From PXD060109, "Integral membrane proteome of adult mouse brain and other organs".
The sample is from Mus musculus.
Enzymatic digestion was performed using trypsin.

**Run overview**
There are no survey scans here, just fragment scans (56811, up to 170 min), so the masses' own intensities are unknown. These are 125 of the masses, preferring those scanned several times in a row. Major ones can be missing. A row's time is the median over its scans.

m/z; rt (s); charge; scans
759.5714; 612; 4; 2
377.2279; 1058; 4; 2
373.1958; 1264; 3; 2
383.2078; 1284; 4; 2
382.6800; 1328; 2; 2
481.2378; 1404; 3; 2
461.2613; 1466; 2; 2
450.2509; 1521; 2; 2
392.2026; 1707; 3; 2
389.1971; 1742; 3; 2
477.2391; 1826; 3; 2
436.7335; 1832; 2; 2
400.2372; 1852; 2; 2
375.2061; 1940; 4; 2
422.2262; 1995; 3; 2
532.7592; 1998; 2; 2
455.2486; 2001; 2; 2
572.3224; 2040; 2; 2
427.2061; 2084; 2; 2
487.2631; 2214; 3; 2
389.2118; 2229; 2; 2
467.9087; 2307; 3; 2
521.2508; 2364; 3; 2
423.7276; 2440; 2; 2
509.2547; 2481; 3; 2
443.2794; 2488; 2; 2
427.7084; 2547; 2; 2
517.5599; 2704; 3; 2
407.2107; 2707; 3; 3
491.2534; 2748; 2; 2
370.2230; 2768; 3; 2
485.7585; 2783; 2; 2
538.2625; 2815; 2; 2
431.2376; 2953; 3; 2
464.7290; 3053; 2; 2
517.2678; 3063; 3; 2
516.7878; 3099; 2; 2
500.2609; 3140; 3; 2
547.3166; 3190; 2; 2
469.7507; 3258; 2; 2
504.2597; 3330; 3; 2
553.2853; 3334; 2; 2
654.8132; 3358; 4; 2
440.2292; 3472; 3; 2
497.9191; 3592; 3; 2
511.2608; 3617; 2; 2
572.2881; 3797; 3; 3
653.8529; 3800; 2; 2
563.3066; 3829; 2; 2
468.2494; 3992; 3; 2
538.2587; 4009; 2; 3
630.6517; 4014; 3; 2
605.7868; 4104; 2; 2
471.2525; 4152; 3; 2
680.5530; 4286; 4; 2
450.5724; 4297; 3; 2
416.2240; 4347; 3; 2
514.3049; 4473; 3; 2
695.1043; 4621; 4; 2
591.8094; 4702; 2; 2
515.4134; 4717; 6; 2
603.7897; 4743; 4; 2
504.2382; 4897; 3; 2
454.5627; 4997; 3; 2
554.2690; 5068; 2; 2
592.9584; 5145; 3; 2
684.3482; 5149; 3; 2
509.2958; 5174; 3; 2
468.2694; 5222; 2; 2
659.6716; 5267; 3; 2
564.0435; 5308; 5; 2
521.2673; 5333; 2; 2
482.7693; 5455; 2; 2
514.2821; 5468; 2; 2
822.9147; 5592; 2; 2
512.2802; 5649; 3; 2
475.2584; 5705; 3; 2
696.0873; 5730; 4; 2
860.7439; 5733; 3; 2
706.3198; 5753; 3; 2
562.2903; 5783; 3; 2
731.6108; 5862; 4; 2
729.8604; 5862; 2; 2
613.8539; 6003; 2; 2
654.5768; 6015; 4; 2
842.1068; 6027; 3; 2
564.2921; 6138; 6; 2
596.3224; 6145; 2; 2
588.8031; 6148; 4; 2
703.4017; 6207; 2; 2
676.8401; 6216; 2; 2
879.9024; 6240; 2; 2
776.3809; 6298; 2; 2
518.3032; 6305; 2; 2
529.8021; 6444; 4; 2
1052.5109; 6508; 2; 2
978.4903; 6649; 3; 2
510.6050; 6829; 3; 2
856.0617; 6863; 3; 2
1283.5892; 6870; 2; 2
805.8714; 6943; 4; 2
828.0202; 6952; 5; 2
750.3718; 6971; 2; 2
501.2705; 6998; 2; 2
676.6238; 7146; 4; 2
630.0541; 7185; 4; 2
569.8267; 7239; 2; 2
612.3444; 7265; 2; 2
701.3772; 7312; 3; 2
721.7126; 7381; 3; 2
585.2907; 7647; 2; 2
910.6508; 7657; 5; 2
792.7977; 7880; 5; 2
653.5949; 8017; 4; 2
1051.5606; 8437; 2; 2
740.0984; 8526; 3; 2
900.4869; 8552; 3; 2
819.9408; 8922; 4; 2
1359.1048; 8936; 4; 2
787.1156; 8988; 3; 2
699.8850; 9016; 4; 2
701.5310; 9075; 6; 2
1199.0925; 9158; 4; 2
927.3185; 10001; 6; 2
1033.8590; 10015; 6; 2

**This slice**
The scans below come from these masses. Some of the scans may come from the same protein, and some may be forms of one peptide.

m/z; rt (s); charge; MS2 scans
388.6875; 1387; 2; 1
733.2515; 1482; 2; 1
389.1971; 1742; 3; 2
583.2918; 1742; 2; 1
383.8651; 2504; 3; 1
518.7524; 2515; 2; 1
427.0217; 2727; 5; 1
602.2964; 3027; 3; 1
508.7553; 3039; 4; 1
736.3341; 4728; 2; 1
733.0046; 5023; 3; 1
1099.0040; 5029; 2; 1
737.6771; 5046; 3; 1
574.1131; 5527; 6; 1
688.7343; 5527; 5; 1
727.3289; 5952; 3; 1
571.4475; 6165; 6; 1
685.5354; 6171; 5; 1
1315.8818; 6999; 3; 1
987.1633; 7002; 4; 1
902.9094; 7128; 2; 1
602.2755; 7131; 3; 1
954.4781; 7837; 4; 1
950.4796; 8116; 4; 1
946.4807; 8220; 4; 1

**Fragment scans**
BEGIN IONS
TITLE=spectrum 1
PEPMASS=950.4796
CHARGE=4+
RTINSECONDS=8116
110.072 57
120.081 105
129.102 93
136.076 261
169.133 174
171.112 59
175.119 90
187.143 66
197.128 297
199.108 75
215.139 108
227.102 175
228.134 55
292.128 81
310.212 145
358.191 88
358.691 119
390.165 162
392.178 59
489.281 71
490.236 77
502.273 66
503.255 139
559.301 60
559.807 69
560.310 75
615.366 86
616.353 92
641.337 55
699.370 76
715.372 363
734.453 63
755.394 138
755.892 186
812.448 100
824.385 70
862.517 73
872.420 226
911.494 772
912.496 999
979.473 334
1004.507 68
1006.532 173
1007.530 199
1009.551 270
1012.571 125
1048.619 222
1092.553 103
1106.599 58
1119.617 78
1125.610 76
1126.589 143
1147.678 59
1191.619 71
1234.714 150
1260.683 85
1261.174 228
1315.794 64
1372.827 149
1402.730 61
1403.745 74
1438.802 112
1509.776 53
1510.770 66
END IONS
Peak assignments: {"y9": 979.473, "y9++": 490.236, "y10 +L": 1092.553, "y11 +V": 1191.619, "b2 +LG": 171.112, "b8": 812.448, "b10 +TV": 1012.571, "b15++": 824.385, "b28++": 1509.776, "y1-H2O": 129.102, "b11-H2O": 1125.610, "b11-NH3": 1126.589, "b16-NH3++": 872.420, "imm F": 120.081, "imm Y": 136.076}
Match: LGTIRPSSTVMNM[+15.9949]NEIYTVLGQGEVLPTAFEASEK [35%] / LGTIRPSSTVM[+15.9949]NMNEIYTVLGQGEVLPTAFEASEK [20%] / another sequence or form [45%]
The site of the modification is ambiguous.

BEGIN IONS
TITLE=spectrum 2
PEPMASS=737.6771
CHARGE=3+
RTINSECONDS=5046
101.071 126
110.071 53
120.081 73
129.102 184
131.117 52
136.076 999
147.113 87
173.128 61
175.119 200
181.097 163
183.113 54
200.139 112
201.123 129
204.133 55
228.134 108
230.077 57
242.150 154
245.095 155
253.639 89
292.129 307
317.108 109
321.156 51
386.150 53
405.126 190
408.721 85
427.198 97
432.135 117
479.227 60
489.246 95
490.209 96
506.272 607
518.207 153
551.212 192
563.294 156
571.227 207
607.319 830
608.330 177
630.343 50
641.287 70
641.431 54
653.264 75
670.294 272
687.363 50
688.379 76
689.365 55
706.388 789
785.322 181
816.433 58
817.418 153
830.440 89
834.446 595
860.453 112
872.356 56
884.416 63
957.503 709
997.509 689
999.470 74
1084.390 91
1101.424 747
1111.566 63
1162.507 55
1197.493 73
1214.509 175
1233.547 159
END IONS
Peak assignments: {"y1 +R": 175.119, "y4 +PAY": 506.272, "y4++": 253.639, "y5 +T": 607.319, "y6 +V": 706.388, "y7 +Q": 834.446, "y8 +Y": 997.509, "b3 +C[+71.0371]PN": 386.150, "b5 +GQ": 571.227, "b6 +V": 670.294, "b7 +D": 785.322, "b8 +S": 872.356, "b10 +ND": 1101.424, "b11 +I": 1214.509, "y2-NH3": 321.156, "y4-NH3": 489.246, "y6-H2O": 688.379, "y6-NH3": 689.365, "y7-H2O": 816.433, "y7-NH3": 817.418, "y7-H2O++": 408.721, "b6-NH3": 653.264, "b10-NH3": 1084.390, "b11-NH3": 1197.493, "internal VT-CO": 173.128, "internal VT-H2O": 183.113, "internal QV-CO": 200.139, "internal VT": 201.123, "internal QV": 228.134, "internal ND": 230.077, "internal YQ": 292.129, "internal DSN": 317.108, "internal DSND": 432.135, "imm Q": 101.071, "imm Y": 136.076}
Match: C[+71.0371]PNGQVDSNDIYQVTPAYR [70%] / another sequence or form [30%]

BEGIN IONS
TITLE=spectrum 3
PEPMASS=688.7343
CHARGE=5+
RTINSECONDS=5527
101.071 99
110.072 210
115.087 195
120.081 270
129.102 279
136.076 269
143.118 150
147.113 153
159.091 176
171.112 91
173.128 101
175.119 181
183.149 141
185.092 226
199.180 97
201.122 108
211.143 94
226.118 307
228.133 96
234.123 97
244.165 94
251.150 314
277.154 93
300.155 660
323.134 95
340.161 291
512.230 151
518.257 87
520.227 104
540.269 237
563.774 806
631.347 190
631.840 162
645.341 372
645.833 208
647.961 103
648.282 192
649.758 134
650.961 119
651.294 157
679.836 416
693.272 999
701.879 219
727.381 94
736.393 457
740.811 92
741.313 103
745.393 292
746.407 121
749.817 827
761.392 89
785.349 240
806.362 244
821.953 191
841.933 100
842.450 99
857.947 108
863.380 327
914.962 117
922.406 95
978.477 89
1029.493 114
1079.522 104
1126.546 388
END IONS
Peak assignments: {"y1 +R": 175.119, "y4 +QGC[+57.0215]": 520.227, "y5 +Q": 648.282, "y6 +H": 785.349, "y7 +H": 922.406, "y8++ +T": 512.230, "y10++ +C[+57.0215]D": 649.758, "y11++ +S": 693.272, "y12++ +L": 749.817, "y13++ +L": 806.362, "y14++ +N": 863.380, "y16+++ +PQ": 650.961, "b9": 978.477, "b10 +T": 1079.522, "b10++": 540.269, "b12++ +PI": 645.341, "b13++ +L": 701.879, "b14++ +S": 745.393, "b16++ +PQ": 857.947, "b17++ +N": 914.962, "y12-H2O++": 740.811, "y12-NH3++": 741.313, "b14-H2O++": 736.393, "internal LG-CO": 143.118, "internal LG": 171.112, "internal SI-CO": 173.128, "internal PI-CO": 183.149, "internal SP": 185.092, "internal SI": 201.122, "internal PI": 211.143, "internal PQ": 226.118, "internal NL": 228.133, "internal IH": 251.150, "internal PQN": 340.161, "imm Q": 101.071, "imm H": 110.072, "y16+++ 13C": 651.294}
Match: VSIHSLGHM[+15.9949]TPILSPQNLLSC[+57.0215]DTHHQQGC[+57.0215]R [99%]

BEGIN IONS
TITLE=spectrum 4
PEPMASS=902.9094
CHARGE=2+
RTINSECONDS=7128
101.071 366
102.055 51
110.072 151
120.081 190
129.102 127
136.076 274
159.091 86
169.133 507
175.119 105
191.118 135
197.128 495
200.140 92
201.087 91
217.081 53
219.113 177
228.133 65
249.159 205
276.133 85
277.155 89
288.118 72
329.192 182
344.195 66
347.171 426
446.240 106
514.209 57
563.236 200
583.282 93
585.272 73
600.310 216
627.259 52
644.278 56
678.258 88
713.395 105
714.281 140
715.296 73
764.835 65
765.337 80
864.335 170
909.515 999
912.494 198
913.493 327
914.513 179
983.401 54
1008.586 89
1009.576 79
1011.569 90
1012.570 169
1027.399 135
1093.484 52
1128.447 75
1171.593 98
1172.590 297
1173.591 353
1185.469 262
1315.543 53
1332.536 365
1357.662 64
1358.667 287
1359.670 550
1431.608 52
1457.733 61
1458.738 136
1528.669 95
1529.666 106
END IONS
Peak assignments: {"y1 +R": 175.119, "y4 +NC[+57.0215]N": 563.236, "y5 +D": 678.258, "y6 +W": 864.335, "y7 +Y": 1027.399, "y7++": 514.209, "y8 +T": 1128.447, "y9 +G": 1185.469, "y10 +F": 1332.536, "y11 +V": 1431.608, "y12 +P": 1528.669, "y12++": 764.835, "b2 +IY": 277.155, "a2": 249.159, "internal PVF": 344.195, "imm F": 120.081, "imm Y": 136.076, "imm W": 159.091, "y12++ 13C": 765.337, "y12 13C": 1529.666}
Match: IYPVFGTYWDNC[+57.0215]NR [99%]

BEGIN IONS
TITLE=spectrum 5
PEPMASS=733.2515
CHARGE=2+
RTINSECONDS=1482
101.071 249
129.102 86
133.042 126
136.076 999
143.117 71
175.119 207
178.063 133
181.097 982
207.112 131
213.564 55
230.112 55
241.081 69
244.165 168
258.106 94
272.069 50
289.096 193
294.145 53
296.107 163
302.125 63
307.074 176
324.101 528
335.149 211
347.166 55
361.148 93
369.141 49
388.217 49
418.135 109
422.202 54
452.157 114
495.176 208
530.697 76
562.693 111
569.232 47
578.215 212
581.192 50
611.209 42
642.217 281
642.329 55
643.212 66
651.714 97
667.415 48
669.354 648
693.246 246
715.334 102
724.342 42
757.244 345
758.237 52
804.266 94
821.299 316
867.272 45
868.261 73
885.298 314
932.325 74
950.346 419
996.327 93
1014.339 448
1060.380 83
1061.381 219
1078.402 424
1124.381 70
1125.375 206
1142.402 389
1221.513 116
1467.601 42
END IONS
Peak assignments: {"y1 +R": 175.119, "y2 +C[+57.0215]": 335.149, "y3 +C[+57.0215]": 495.176, "y4 +M[+15.9949]": 642.217, "y5 +D": 757.244, "y6 +Q": 885.298, "y7 +E": 1014.339, "y8 +Q": 1142.402, "y9++ +C[+57.0215]": 651.714, "b2 +YC[+57.0215]": 324.101, "b3 +Q": 452.157, "b4 +E": 581.192, "y4-CH4SO": 578.215, "y5-CH4SO": 693.246, "y6-CH4SO": 821.299, "y6-NH3": 868.261, "y7-CH4SO": 950.346, "y7-H2O": 996.327, "y8-CH4SO": 1078.402, "y8-H2O": 1124.381, "y8-NH3": 1125.375, "y8-H2O++": 562.693, "y9-NH3++": 643.212, "a2": 296.107, "internal QE-CO": 230.112, "internal QE": 258.106, "internal C[+57.0215]Q": 289.096, "internal C[+57.0215]QE": 418.135, "imm Q": 101.071, "imm C(cam)": 133.042, "imm Y": 136.076}
Match: YC[+57.0215]QEQDM[+15.9949]C[+57.0215]C[+57.0215]R [99%]

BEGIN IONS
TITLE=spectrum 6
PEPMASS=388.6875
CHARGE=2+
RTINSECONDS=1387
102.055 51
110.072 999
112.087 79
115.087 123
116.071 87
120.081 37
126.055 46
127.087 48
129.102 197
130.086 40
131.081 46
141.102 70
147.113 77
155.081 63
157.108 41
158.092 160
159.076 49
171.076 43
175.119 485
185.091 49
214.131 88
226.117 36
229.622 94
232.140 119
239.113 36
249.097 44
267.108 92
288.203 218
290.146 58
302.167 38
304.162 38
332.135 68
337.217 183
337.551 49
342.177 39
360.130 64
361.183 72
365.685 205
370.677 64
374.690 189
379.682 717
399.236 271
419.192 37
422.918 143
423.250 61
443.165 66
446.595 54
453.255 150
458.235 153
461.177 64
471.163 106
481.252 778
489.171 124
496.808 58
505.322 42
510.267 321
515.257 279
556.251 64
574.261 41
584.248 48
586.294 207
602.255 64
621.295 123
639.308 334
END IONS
Peak assignments: -
Match: no reliable match

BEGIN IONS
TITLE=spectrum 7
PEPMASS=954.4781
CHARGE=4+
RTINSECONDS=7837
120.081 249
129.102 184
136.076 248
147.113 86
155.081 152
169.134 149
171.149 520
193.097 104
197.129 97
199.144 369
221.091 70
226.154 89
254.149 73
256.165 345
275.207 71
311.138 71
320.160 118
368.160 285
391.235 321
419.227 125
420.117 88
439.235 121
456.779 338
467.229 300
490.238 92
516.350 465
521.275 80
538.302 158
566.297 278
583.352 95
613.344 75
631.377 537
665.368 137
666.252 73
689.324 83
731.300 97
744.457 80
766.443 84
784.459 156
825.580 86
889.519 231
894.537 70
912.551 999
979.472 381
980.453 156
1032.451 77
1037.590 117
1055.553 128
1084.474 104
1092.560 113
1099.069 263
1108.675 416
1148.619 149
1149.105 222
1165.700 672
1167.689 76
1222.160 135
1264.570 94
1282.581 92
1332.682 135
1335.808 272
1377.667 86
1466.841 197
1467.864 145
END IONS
Peak assignments: {"y1 +K": 147.113, "y9": 979.472, "y9++": 490.238, "y10 +L": 1092.560, "y1-H2O": 129.102, "b3-H2O": 254.149, "imm F": 120.081, "imm Y": 136.076}
Match: LGTIRPSSTVM[+15.9949]NM[+15.9949]NEIYTVLGQGEVLPTAFEASEK [60%] / another sequence or form [40%]

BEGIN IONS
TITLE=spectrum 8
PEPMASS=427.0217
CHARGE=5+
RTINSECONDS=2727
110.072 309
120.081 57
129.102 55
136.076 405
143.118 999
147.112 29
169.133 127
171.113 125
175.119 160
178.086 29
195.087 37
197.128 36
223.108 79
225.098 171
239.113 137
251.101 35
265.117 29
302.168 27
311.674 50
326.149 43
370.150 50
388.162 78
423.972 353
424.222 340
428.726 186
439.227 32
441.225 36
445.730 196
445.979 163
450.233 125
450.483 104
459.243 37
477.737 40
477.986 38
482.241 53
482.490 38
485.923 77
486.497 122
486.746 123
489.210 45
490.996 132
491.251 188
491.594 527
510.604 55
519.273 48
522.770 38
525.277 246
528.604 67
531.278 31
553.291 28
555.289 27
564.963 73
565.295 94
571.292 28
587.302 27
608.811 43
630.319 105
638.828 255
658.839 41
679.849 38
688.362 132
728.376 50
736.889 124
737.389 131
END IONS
Peak assignments: {"y1 +R": 175.119, "y4++ +QYR": 311.674, "y8++": 531.278, "y10++ +SQ": 638.828, "y11++ +V": 688.362, "y11+++": 459.243, "y12++ +P": 736.889, "y12+++": 491.594, "y13+++ +T": 525.277, "b2 +GI": 171.113, "y8-NH3++": 522.770, "y10-NH3++": 630.319, "y11-NH3++": 679.849, "y12-NH3++": 728.376, "a2": 143.118, "internal PV-CO": 169.133, "internal PV": 197.128, "internal YS-CO": 223.108, "internal SH": 225.098, "internal HT": 239.113, "internal YS": 251.101, "internal YSH-H2O": 370.150, "internal YSH": 388.162, "internal YSHT": 489.210, "imm H": 110.072, "imm Y": 136.076, "y12++ 13C": 737.389}
Match: GIYSHTPVSQGRPEQYRR [90%]

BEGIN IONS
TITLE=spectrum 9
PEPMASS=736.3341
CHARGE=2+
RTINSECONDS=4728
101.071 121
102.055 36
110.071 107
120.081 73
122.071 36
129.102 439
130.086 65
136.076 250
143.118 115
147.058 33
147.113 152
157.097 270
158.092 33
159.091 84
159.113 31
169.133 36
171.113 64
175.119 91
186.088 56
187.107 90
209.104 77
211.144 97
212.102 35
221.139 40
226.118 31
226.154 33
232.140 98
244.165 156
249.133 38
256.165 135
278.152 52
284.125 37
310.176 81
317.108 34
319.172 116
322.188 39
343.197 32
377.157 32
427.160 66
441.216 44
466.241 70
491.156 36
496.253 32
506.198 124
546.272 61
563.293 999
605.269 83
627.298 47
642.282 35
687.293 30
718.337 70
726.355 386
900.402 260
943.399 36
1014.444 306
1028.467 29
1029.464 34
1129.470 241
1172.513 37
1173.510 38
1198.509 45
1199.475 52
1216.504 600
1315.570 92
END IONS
Peak assignments: {"y1 +R": 175.119, "y2 +G": 232.140, "y3 +S": 319.172, "y4 +F": 466.241, "y5 +P": 563.293, "y6 +Y": 726.355, "y7 +C[+71.0371]": 900.402, "y8 +N": 1014.444, "y9 +D": 1129.470, "y10 +S": 1216.504, "y11 +V": 1315.570, "b2 +GV": 157.097, "b3 +V": 256.165, "b4 +S": 343.197, "y1-NH3": 158.092, "y5-NH3": 546.272, "y10-NH3": 1199.475, "a2": 129.102, "internal VS-CO": 159.113, "internal VS": 187.107, "internal SDN": 317.108, "internal SDNC[+71.0371]": 491.156, "imm F": 120.081, "imm Y": 136.076}
Match: GVVSDNC[+71.0371]YPFSGR [90%]

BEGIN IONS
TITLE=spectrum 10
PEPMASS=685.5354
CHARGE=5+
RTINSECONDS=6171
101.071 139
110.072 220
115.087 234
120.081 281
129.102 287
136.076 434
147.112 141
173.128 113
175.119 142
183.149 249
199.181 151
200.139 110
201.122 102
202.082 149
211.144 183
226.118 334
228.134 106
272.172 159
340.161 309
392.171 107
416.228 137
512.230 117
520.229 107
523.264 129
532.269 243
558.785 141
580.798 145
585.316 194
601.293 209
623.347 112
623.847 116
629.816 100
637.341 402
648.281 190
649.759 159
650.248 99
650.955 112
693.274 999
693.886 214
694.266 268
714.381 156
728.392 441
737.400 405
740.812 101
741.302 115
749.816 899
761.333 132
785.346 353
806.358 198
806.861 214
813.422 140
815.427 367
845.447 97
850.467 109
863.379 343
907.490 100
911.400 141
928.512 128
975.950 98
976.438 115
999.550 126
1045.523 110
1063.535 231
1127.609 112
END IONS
Relative to scan 3, the neutral mass is about 15.99 Da lighter. The peaks in common include scan 3's y6, y8++, y10++, y11++, y12++, y13++, y14++ and y16+++. Shifted by that mass, divided by the ion's charge: that scan's b10 to 1063.535, b10++ to 532.269, b12++ to 637.341, b13++ to 693.886, b14++ to 737.400.
Peak assignments: {"y1 +R": 175.119, "y3 +GC[+57.0215]": 392.171, "y4 +Q": 520.229, "y5 +Q": 648.281, "y6 +H": 785.346, "y8++ +TH": 512.230, "y10++ +C[+57.0215]D": 649.759, "y11++ +S": 693.274, "y12++ +L": 749.816, "y13++ +L": 806.358, "y14++ +N": 863.379, "y16+++ +PQ": 650.955, "b8++": 416.228, "b10 +MT": 1063.535, "b10++": 532.269, "b11++ +P": 580.798, "b12++ +I": 637.341, "b13++ +L": 693.886, "b14++ +S": 737.400, "y12-H2O++": 740.812, "y12-NH3++": 741.302, "b10-H2O": 1045.523, "b10-H2O++": 523.264, "b14-H2O++": 728.392, "internal SI-CO": 173.128, "internal PI-CO": 183.149, "internal NL-CO": 200.139, "internal SI": 201.122, "internal PI": 211.144, "internal PQ": 226.118, "internal NL": 228.134, "internal PQN": 340.161, "imm Q": 101.071, "imm H": 110.072, "y13++ 13C": 806.861}
Match: VSIHSLGHMTPILSPQNLLSC[+57.0215]DTHHQQGC[+57.0215]R [99%]

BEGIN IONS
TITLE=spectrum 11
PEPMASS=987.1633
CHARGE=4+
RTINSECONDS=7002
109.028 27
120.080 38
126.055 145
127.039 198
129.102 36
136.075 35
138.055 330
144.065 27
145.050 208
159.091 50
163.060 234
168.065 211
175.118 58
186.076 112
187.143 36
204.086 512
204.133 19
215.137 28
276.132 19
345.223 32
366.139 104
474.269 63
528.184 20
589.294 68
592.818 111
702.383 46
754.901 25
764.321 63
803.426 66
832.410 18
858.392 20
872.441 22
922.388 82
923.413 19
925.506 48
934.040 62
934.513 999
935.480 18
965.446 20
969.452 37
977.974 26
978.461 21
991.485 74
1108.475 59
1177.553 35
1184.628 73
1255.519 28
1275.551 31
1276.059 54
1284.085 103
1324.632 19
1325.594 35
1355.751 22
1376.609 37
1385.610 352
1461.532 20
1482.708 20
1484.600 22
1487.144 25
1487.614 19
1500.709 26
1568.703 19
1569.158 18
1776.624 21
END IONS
Peak assignments: {"y1 +R": 175.118, "y3 +GI": 345.223, "y4 +E": 474.269, "y5 +D": 589.294, "y6 +L": 702.383, "y7 +T": 803.426, "y9 +GM": 991.485, "y10 +W": 1177.553, "y11 +F": 1324.632, "y13 +SA": 1482.708, "y15-H2O++": 858.392, "ox HexNAc fragment": 138.055, "ox HexNAc fragment": 144.065, "ox HexNAc-2H2O": 168.065, "ox HexNAc-H2O": 186.076, "ox HexNAc": 204.086, "ox HexHexNAc": 366.139, "ox Hex2HexNAc": 528.184, "Y0++": 1284.085, "Y1++": 1385.610, "Y2++": 1487.144, "internal TL-CO": 187.143, "internal TL": 215.137, "imm F": 120.080, "imm Y": 136.075, "imm W": 159.091}
Match: GNYGWQAGN[+1378.4757]HSAFWGMTLDEGIR [90%]

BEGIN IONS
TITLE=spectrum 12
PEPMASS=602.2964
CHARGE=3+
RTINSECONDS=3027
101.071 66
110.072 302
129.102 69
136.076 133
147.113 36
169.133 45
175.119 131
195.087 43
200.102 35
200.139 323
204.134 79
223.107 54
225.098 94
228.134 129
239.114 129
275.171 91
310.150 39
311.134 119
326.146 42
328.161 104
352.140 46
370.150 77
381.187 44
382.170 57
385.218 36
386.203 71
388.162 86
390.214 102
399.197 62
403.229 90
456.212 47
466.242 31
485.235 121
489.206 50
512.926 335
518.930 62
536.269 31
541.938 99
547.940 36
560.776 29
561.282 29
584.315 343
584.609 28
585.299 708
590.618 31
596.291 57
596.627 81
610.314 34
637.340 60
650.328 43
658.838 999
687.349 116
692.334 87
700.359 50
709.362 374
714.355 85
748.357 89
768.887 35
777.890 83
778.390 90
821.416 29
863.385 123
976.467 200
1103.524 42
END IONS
Peak assignments: {"y1 +R": 175.119, "y3 +QY": 466.242, "y5 +PE": 692.334, "y9++": 560.776, "y10++ +V": 610.314, "y11++ +P": 658.838, "y12++ +T": 709.362, "y13++ +H": 777.890, "y13+++": 518.930, "y14++ +S": 821.416, "y14+++": 547.940, "b3 +YSH": 388.162, "b4 +T": 489.206, "y9-NH3": 1103.524, "y11-NH3++": 650.328, "y12-H2O++": 700.359, "y13-H2O++": 768.887, "b3-H2O": 370.150, "a2": 223.107, "precursor-H2O+++": 596.291, "precursor-NH3+++": 596.627, "internal SHT": 326.146, "imm Q": 101.071, "imm H": 110.072, "imm Y": 136.076, "y9++ 13C": 561.282, "y13++ 13C": 778.390}
Match: YSHTPVSQGRPEQYR [99%]

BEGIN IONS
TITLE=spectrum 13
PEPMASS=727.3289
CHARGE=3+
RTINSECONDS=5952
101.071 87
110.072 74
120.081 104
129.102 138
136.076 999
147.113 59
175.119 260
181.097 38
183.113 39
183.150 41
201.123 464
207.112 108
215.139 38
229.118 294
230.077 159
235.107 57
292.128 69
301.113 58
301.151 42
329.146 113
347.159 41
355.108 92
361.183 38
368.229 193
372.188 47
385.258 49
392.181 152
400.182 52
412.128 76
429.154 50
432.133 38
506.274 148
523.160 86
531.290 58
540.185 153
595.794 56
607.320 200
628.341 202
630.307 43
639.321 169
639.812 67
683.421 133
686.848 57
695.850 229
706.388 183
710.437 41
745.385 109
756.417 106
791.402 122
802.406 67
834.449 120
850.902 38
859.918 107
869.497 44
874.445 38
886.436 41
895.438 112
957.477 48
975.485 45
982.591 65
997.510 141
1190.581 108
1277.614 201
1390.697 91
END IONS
Peak assignments: {"y1 +R": 175.119, "y4 +PAY": 506.274, "y5 +T": 607.320, "y6 +V": 706.388, "y7 +Q": 834.449, "y8 +Y": 997.510, "b3 +C[+39.9949]PN": 355.108, "b4 +G": 412.128, "b5 +Q": 540.185, "b5-NH3": 523.160, "internal DIY": 392.181, "internal GQVD": 400.182, "internal DSND": 432.133, "imm Q": 101.071, "imm Y": 136.076}
Match: C[+39.9949]PNGQVDSNDIYQVTPAYR [70%] / another sequence or form [30%]

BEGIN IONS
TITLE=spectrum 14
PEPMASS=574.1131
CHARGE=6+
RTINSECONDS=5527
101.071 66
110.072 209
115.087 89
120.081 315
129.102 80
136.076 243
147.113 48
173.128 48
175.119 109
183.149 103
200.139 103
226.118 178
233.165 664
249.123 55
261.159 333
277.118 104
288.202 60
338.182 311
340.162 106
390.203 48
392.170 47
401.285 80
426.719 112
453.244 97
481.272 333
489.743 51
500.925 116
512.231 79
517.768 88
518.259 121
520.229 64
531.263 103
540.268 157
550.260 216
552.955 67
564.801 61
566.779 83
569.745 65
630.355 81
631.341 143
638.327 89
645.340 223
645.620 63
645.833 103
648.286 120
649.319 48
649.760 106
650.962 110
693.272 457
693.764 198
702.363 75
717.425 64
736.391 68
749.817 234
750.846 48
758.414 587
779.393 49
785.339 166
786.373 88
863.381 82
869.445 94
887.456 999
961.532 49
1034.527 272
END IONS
Same neutral mass as scan 3, in a different charge state and at about the same time. The peaks in common include scan 3's y5, y6, y8++, y10++, y11++, y12++, y14++ and y16+++.
Peak assignments: {"y1 +R": 175.119, "y3 +GC[+57.0215]": 392.170, "y4 +Q": 520.229, "y5 +Q": 648.286, "y6 +H": 785.339, "y8++ +TH": 512.231, "y9++ +D": 569.745, "y10++ +C[+57.0215]": 649.760, "y11++ +S": 693.272, "y12++ +L": 749.817, "y14++ +NL": 863.381, "y16+++ +PQ": 650.962, "b9++": 489.743, "b10++ +T": 540.268, "b12++ +PI": 645.340, "b10-H2O++": 531.263, "b14-H2O++": 736.391, "internal SIH": 338.182, "internal PQN": 340.162, "internal PQNL": 453.244, "imm Q": 101.071, "imm H": 110.072}
Match: VSIHSLGHM[+15.9949]TPILSPQNLLSC[+57.0215]DTHHQQGC[+57.0215]R [99%]
Looks chimeric with: IFEGANDILR/2 at m/z 574.31, with b2 261.159, y2 288.202, b3 390.203, y3 401.285, b5 518.259, y5 630.355, y7 758.414, y8 887.456, y9 1034.527

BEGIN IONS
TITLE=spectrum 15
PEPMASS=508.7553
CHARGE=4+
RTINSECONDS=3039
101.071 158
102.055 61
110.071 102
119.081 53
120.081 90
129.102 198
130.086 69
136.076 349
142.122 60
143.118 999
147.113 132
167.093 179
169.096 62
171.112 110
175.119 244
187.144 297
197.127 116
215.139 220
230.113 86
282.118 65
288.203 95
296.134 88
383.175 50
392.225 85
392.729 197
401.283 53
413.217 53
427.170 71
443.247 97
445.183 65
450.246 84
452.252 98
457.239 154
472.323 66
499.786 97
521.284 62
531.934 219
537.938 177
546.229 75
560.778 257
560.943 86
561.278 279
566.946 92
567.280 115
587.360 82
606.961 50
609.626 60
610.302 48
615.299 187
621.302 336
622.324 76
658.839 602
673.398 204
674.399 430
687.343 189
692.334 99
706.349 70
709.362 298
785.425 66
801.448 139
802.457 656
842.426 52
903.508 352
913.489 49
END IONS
Against scan 12, the neutral mass is about 227.12 Da heavier. Shared peaks include scan 12's y1, y5, y9++, y11++ and y12++.
Peak assignments: {"y1 +R": 175.119, "y5": 692.334, "y9++": 560.778, "y11++ +PV": 658.839, "y12++ +T": 709.362, "y13+++ +H[+57.0215]": 537.938, "y14+++ +S": 566.946, "y15+++ +Y": 621.302, "b2 +GI": 171.112, "a2": 143.118, "internal YSH[+57.0215]-H2O": 427.170, "internal YSH[+57.0215]": 445.183, "internal YSH[+57.0215]T": 546.229, "imm Q": 101.071, "imm E": 102.055, "imm H": 110.071, "imm Y": 136.076, "y9++ 13C": 561.278, "y14+++ 13C": 567.280}
Match: GIYSH[+57.0215]TPVSQGRPEQYR [80%] / [+57.0215]-GIYSHTPVSQGRPEQYR [5%] / another sequence or form [15%]
The site of the modification is ambiguous.

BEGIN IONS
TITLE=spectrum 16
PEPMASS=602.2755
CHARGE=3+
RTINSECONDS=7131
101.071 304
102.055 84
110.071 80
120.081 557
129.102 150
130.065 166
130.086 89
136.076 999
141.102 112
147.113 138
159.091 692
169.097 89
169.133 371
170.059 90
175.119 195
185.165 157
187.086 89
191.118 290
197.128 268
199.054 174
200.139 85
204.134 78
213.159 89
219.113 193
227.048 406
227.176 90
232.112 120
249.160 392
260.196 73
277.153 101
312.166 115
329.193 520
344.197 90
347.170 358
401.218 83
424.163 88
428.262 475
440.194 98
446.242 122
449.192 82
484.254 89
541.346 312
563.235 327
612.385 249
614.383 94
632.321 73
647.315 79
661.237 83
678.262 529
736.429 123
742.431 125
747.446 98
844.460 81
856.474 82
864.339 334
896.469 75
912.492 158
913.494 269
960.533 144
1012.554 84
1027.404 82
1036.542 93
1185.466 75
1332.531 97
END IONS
Same neutral mass as scan 4, in a different charge state and at about the same time. The peaks in common include that scan's b2, y1, y4, y5, y6, y7, y9 and y10.
Peak assignments: {"y1 +R": 175.119, "y3 +C[+57.0215]N": 449.192, "y4 +N": 563.235, "y5 +D": 678.262, "y6 +W": 864.339, "y7 +Y": 1027.404, "y9 +GT": 1185.466, "y10 +F": 1332.531, "b2 +IY": 277.153, "y5-NH3": 661.237, "y6-NH3++": 424.163, "a2": 249.160, "internal PVF": 344.197, "internal PVFG": 401.218, "imm F": 120.081, "imm Y": 136.076, "imm W": 159.091}
Match: IYPVFGTYWDNC[+57.0215]NR [99%]
Looks chimeric with: AFQVWC[+57.0215]VGNEALVGPR/3 at m/z 601.64, with b2 219.113, y3 329.193, b3 347.170, y4 428.262, b4 446.242, y5 541.346, y6 612.385, b5 632.321, y9 912.492

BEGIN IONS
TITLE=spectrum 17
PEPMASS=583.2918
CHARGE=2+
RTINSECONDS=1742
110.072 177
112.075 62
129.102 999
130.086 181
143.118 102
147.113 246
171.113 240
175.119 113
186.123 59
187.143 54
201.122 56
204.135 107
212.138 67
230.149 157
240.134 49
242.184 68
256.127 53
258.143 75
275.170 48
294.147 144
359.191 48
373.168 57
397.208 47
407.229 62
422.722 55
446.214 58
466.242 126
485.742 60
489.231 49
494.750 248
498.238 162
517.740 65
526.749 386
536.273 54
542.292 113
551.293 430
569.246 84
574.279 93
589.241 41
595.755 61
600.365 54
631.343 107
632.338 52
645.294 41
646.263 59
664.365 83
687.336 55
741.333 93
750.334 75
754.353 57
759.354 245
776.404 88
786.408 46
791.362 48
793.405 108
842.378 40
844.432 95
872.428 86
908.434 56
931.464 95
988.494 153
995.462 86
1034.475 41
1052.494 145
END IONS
Peak assignments: {"y1 +K": 147.113, "y2 +M[+15.9949]": 294.147, "y3 +I": 407.229, "y4 +E": 536.273, "y5 +K": 664.365, "y6 +E": 793.405, "y6++": 397.208, "y7 +D": 908.434, "y8 +S": 995.462, "y8++": 498.238, "y9 +G": 1052.494, "y9++": 526.749, "b2 +LG": 171.113, "b3 +S": 258.143, "b4 +D": 373.168, "b7 +EKE": 759.354, "b8 +I": 872.428, "y1-H2O": 129.102, "y1-NH3": 130.086, "y7-NH3++": 446.214, "y8-CH4SO": 931.464, "y8-CH4SO++": 466.242, "y8-H2O++": 489.231, "y9-CH4SO": 988.494, "y9-H2O": 1034.475, "y9-CH4SO++": 494.750, "y9-H2O++": 517.740, "b3-H2O": 240.134, "b7-H2O": 741.333, "a2": 143.118, "a3": 230.149, "a8": 844.432, "precursor-CH4SO++": 551.293, "precursor-H2O++": 574.279}
Match: LGSDEKEIM[+15.9949]K [99%]

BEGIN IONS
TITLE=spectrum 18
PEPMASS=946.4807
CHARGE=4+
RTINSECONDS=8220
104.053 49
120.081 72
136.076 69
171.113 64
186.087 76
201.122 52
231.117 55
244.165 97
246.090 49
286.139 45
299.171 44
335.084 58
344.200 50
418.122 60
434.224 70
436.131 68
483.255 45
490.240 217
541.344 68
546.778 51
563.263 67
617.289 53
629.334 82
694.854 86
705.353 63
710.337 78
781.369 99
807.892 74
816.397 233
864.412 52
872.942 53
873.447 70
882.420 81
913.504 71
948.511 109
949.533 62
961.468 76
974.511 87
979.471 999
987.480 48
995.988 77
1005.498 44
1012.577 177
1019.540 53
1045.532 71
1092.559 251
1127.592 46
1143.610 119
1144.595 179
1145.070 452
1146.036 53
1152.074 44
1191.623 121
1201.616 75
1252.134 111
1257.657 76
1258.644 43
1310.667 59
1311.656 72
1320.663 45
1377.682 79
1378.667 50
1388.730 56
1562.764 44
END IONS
Peak assignments: {"y4": 434.224, "y5 +E": 563.263, "y6 +F": 710.337, "y7 +A": 781.369, "y8 +T": 882.420, "y9 +P": 979.471, "y9++": 490.240, "y10 +L": 1092.559, "y10++": 546.778, "y11 +V": 1191.623, "y12 +E": 1320.663, "y13 +G": 1377.682, "y15 +GQ": 1562.764, "b2 +LG": 171.113, "b5 +TIR": 541.344, "b9": 913.504, "b10 +V": 1012.577, "b11 +M": 1143.610, "b12 +N": 1257.657, "b12++": 629.334, "b13++ +M": 694.854, "b15++ +NE": 816.397, "b16++ +I": 872.942, "y8-H2O": 864.412, "y9-H2O": 961.468, "y24-H2O++": 1311.656, "b15-NH3++": 807.892, "b18-H2O++": 995.988, "b19-H2O++": 1045.532, "a3": 244.165, "internal GQ": 186.087, "internal TV": 201.122, "internal VM": 231.117, "internal MN": 246.090, "internal GEV": 286.139, "internal LGQ": 299.171, "internal PTAFEA": 617.289, "imm M": 104.053, "imm F": 120.081, "imm Y": 136.076, "b16++ 13C": 873.447}
Match: LGTIRPSSTVMNMNEIYTVLGQGEVLPTAFEASEK [99%]

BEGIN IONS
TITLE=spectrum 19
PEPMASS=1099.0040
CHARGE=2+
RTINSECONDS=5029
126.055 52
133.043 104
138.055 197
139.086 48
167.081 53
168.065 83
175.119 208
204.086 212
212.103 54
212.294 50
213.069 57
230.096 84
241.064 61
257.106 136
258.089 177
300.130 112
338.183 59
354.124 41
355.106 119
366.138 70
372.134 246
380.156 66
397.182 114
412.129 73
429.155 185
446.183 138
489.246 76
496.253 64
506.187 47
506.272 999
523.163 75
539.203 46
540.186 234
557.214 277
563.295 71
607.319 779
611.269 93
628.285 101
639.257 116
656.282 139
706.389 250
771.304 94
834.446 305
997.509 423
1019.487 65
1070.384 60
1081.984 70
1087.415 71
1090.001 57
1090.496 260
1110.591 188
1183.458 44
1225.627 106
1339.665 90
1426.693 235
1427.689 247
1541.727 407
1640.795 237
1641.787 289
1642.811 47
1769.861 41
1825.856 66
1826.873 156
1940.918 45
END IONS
Peak assignments: {"y1 +R": 175.119, "y2 +Y": 338.183, "y4 +PA": 506.272, "y5 +T": 607.319, "y6 +V": 706.389, "y7 +Q": 834.446, "y8 +Y": 997.509, "y9 +I": 1110.591, "y10 +D": 1225.627, "y11 +N": 1339.665, "y12 +S": 1426.693, "y13 +D": 1541.727, "y14 +V": 1640.795, "y16 +GQ": 1825.856, "b2 +C[+57.0215]P": 258.089, "b3 +N": 372.134, "b4 +G": 429.155, "b5 +Q": 557.214, "b6 +V": 656.282, "b7 +D": 771.304, "b10 +SND": 1087.415, "y4-NH3": 489.246, "b3-H2O": 354.124, "b3-NH3": 355.106, "b4-NH3": 412.129, "b5-H2O": 539.203, "b5-NH3": 540.186, "b6-NH3": 639.257, "b10-NH3": 1070.384, "b11-NH3": 1183.458, "a1": 133.043, "a2": 230.096, "a6": 628.285, "precursor-H2O++": 1090.001, "precursor-NH3++": 1090.496, "internal PN": 212.103, "internal NGQ": 300.130, "internal PNGQ": 397.182, "internal PNGQV": 496.253, "y12 13C": 1427.689, "y14 13C": 1641.787}
Match: C[+57.0215]PNGQVDSNDIYQVTPAYR [99%]

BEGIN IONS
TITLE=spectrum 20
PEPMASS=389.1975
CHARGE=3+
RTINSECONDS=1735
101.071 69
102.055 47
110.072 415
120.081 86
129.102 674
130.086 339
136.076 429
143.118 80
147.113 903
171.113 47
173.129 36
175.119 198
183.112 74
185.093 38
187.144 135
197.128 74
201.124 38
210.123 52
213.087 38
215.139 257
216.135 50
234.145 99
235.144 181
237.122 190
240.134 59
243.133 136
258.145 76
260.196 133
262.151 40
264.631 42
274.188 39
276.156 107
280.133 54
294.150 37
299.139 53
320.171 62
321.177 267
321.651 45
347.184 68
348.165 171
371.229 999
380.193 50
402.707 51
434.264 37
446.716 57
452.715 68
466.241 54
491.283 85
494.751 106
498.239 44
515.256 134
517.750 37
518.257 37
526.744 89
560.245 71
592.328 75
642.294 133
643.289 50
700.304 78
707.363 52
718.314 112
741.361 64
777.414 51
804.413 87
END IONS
The same neutral mass as scan 17, at another charge and at about the same time. Recurring here: scan 17's b2, b3, y1, y2 and y8++.
Peak assignments: {"y1 +K": 147.113, "y2 +M[+15.9949]": 294.150, "y8++": 498.239, "b2 +LG": 171.113, "b3 +S": 258.145, "y1-H2O": 129.102, "y1-NH3": 130.086, "y8-CH4SO++": 466.241, "y9-H2O++": 517.750, "b3-H2O": 240.134, "a2": 143.118, "internal KEI": 371.229, "imm E": 102.055}
Match: LGSDEKEIM[+15.9949]K [99%]

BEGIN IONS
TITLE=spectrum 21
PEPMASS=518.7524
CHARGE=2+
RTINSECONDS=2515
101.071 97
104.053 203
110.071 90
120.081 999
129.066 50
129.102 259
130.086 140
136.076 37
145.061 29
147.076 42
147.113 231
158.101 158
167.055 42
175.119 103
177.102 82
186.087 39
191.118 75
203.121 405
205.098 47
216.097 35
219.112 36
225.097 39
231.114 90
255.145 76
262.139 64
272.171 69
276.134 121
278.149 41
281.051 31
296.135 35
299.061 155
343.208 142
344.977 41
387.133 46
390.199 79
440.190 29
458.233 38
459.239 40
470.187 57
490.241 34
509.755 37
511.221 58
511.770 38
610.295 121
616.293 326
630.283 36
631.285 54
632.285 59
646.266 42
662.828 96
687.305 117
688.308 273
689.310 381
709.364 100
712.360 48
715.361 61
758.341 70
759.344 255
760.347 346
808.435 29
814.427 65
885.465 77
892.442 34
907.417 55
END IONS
Peak assignments: {"y1 +K": 147.113, "y2 +M": 278.149, "y7": 892.442, "y8++ +S": 490.241, "b2 +GS": 145.061, "b6": 646.266, "b7 +I": 759.344, "y1-H2O": 129.102, "y1-NH3": 130.086, "imm M": 104.053}
Match: GSDEKEIMK [65%] / another sequence or form [35%]

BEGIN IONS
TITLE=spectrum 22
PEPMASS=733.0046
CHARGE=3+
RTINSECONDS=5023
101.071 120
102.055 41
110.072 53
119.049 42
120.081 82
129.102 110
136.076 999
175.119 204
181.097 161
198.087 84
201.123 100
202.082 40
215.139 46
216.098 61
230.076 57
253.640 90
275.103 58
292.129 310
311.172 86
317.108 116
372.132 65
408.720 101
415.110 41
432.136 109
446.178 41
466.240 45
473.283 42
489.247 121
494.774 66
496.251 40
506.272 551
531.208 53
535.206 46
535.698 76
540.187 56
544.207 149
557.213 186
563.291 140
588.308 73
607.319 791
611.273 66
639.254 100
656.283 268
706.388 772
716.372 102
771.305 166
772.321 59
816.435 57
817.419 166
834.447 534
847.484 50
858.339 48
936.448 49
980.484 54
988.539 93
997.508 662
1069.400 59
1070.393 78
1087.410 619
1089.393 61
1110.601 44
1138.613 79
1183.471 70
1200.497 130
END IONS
The same neutral mass as scan 19, at another charge and at about the same time. Recurring here: scan 19's b10, y1, y4, y5, y6, y7, y8 and y9.
Peak assignments: {"y1 +R": 175.119, "y4 +PAY": 506.272, "y4++": 253.640, "y5 +T": 607.319, "y6 +V": 706.388, "y7 +Q": 834.447, "y8 +Y": 997.508, "y9 +I": 1110.601, "b3 +C[+57.0215]PN": 372.132, "b5 +GQ": 557.213, "b6 +V": 656.283, "b7 +D": 771.305, "b8 +S": 858.339, "b10 +ND": 1087.410, "b11 +I": 1200.497, "y4-NH3": 489.247, "y7-H2O": 816.435, "y7-NH3": 817.419, "y7-H2O++": 408.720, "y8-NH3": 980.484, "b5-NH3": 540.187, "b6-NH3": 639.254, "b10-H2O": 1069.400, "b10-NH3": 1070.393, "b11-NH3": 1183.471, "internal VT": 201.123, "internal SN": 202.082, "internal ND": 230.076, "internal YQ": 292.129, "internal DSN": 317.108, "internal DSND": 432.136, "internal PNGQV": 496.251, "imm Q": 101.071, "imm Y": 136.076}
Match: C[+57.0215]PNGQVDSNDIYQVTPAYR [99%]

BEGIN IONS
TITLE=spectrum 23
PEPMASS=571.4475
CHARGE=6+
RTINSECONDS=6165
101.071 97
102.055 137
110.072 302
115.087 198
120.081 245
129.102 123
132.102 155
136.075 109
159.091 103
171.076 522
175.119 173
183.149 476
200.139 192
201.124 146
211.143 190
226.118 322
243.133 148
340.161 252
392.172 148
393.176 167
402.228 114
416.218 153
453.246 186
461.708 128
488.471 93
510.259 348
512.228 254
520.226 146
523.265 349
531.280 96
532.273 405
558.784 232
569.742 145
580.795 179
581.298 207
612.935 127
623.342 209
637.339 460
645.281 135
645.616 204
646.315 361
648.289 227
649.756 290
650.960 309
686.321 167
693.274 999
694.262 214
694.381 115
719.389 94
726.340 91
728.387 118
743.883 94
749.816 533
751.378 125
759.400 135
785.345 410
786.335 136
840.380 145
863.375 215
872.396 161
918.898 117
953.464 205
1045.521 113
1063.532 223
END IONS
Same neutral mass as scan 10, at another charge and at about the same time. The peaks in common include scan 10's y5, y6, y8++, y10++, y11++, y12++, y14++ and y16+++.
Peak assignments: {"y1 +R": 175.119, "y3 +GC[+57.0215]": 392.172, "y4 +Q": 520.226, "y5 +Q": 648.289, "y6 +H": 785.345, "y6++": 393.176, "y7++ +H": 461.708, "y8++ +T": 512.228, "y9++ +D": 569.742, "y10++ +C[+57.0215]": 649.756, "y11++ +S": 693.274, "y12++ +L": 749.816, "y14++ +NL": 863.375, "y16+++ +PQ": 650.960, "b7": 694.381, "b10 +HMT": 1063.532, "b10++": 532.273, "b11++ +P": 580.795, "b12++ +I": 637.339, "y15-NH3++": 918.898, "b10-H2O": 1045.521, "b10-H2O++": 523.265, "b14-H2O++": 728.387, "internal PI-CO": 183.149, "internal SI": 201.124, "internal PI": 211.143, "internal PQ": 226.118, "internal PQN": 340.161, "internal PQNL": 453.246, "imm Q": 101.071, "imm H": 110.072, "b11++ 13C": 581.298}
Match: VSIHSLGHMTPILSPQNLLSC[+57.0215]DTHHQQGC[+57.0215]R [99%]

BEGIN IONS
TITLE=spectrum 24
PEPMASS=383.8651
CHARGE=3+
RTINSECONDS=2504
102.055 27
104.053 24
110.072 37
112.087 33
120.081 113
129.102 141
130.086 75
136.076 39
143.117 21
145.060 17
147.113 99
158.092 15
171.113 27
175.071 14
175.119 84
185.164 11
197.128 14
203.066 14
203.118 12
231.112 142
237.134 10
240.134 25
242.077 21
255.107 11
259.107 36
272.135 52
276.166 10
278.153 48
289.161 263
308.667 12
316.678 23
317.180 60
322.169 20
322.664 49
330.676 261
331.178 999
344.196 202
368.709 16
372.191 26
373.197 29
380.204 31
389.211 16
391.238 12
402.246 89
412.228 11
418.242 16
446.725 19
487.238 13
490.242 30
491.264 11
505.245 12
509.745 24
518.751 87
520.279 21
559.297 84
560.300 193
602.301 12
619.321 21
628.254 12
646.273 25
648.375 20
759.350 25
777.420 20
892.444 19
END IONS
Against scan 17, this peptide measures about 16.00 Da lighter. Recurring here: scan 17's b2, b7 and y1. Moved by the same mass: that scan's y2 to 278.153, y3 to 391.238, y4 to 520.279, y5 to 648.375, y6 to 777.420.
Peak assignments: {"y1 +K": 147.113, "y2 +M": 278.153, "y3 +I": 391.238, "y4 +E": 520.279, "y5 +K": 648.375, "y6 +E": 777.420, "y6++": 389.211, "y7 +D": 892.444, "y7++": 446.725, "y8++ +S": 490.242, "y9++ +G": 518.751, "b2 +LG": 171.113, "b7": 759.350, "y1-H2O": 129.102, "y1-NH3": 130.086, "y6-H2O++": 380.204, "y9-H2O++": 509.745, "b3-H2O": 240.134, "a2": 143.117, "imm E": 102.055, "imm M": 104.053}
Match: LGSDEKEIMK [99%]

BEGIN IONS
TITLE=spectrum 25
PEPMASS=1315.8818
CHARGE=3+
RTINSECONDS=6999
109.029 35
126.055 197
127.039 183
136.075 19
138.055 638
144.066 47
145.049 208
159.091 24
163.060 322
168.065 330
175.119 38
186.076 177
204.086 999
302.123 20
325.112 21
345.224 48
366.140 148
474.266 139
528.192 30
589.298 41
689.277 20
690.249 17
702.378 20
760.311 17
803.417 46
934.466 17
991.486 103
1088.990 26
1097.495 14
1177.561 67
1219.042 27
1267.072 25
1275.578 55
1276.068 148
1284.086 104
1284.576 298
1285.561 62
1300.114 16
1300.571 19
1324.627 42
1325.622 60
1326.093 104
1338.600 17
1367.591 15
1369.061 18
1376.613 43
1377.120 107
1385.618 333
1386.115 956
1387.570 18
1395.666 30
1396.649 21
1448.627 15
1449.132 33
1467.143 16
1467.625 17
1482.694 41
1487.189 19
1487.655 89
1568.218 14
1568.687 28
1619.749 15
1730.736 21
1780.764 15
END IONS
Peak assignments: {"y1 +R": 175.119, "y3 +GI": 345.224, "y4 +E": 474.266, "y5 +D": 589.298, "y6 +L": 702.378, "y7 +T": 803.417, "y8 +M": 934.466, "y9 +G": 991.486, "y10 +W": 1177.561, "y11 +F": 1324.627, "y12 +A": 1395.666, "y13 +S": 1482.694, "y14 +H": 1619.749, "b7-NH3": 760.311, "ox HexNAc fragment": 138.055, "ox HexNAc fragment": 144.066, "ox HexNAc-2H2O": 168.065, "ox HexNAc-H2O": 186.076, "ox HexNAc": 204.086, "ox HexHexNAc": 366.140, "ox Hex2HexNAc": 528.192, "Y0++": 1284.086, "Y1++": 1385.618, "imm Y": 136.075, "imm W": 159.091, "Y0++ 13C": 1284.576, "y11 13C": 1325.622, "Y1++ 13C": 1386.115}
Match: GNYGWQAGNHSAFWGMTLDEGIR carrying about 1378 Da of N-glycan of unsettled composition [90%]

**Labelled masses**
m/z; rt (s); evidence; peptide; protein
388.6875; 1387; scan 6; not assigned; -
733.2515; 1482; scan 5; YC[+57.0215]QEQDM[+15.9949]C[+57.0215]C[+57.0215]R; Tinagl1
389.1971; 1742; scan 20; LGSDEKEIM[+15.9949]K; Tinagl1
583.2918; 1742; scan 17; LGSDEKEIM[+15.9949]K; Tinagl1
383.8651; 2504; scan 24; LGSDEKEIMK; Tinagl1
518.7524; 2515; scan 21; GSDEKEIMK (uncertain); Tinagl1, if the peptide is right
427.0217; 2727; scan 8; GIYSHTPVSQGRPEQYRR; Tinagl1
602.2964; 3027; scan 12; YSHTPVSQGRPEQYR; Tinagl1
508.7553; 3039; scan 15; GIYSH[+57.0215]TPVSQGRPEQYR (site uncertain); Tinagl1
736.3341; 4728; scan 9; GVVSDNC[+71.0371]YPFSGR; Tinagl1
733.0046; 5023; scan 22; C[+57.0215]PNGQVDSNDIYQVTPAYR; Tinagl1
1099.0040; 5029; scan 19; C[+57.0215]PNGQVDSNDIYQVTPAYR; Tinagl1
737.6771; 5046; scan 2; C[+71.0371]PNGQVDSNDIYQVTPAYR (uncertain); Tinagl1, if the peptide is right
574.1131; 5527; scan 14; VSIHSLGHM[+15.9949]TPILSPQNLLSC[+57.0215]DTHHQQGC[+57.0215]R; Tinagl1
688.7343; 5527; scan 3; VSIHSLGHM[+15.9949]TPILSPQNLLSC[+57.0215]DTHHQQGC[+57.0215]R; Tinagl1
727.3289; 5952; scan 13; C[+39.9949]PNGQVDSNDIYQVTPAYR (uncertain); Tinagl1, if the peptide is right
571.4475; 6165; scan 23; VSIHSLGHMTPILSPQNLLSC[+57.0215]DTHHQQGC[+57.0215]R; Tinagl1
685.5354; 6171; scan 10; VSIHSLGHMTPILSPQNLLSC[+57.0215]DTHHQQGC[+57.0215]R; Tinagl1
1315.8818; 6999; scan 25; GNYGWQAGNHSAFWGMTLDEGIR plus an N-glycan near 1378 Da; its composition is open; Tinagl1
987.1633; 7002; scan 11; GNYGWQAGN[+1378.4757]HSAFWGMTLDEGIR; Tinagl1
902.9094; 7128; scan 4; IYPVFGTYWDNC[+57.0215]NR; Tinagl1
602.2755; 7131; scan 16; IYPVFGTYWDNC[+57.0215]NR; Tinagl1
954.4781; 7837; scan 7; LGTIRPSSTVM[+15.9949]NM[+15.9949]NEIYTVLGQGEVLPTAFEASEK (uncertain); Tinagl1, if the peptide is right
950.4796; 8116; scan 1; LGTIRPSSTVMNM[+15.9949]NEIYTVLGQGEVLPTAFEASEK (only a guess); Tinagl1, if the peptide is right
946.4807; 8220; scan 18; LGTIRPSSTVMNMNEIYTVLGQGEVLPTAFEASEK; Tinagl1

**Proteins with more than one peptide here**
- Scans 3, 4, 5, 8, 9, 10, 11, 12, 14, 15, 16, 17, 18, 19, 20, 22, 23, 24 and 25: 11 peptides of Tubulointerstitial nephritis antigen-like (Tinagl1, Q99JR5). These scans cover residues 46-55, 110-123, 152-174, 177-211, 241-270, 285-297, 326-354 and 378-395 of its 466 residues. Scans 1, 2, 7, 13 and 21 may belong here too.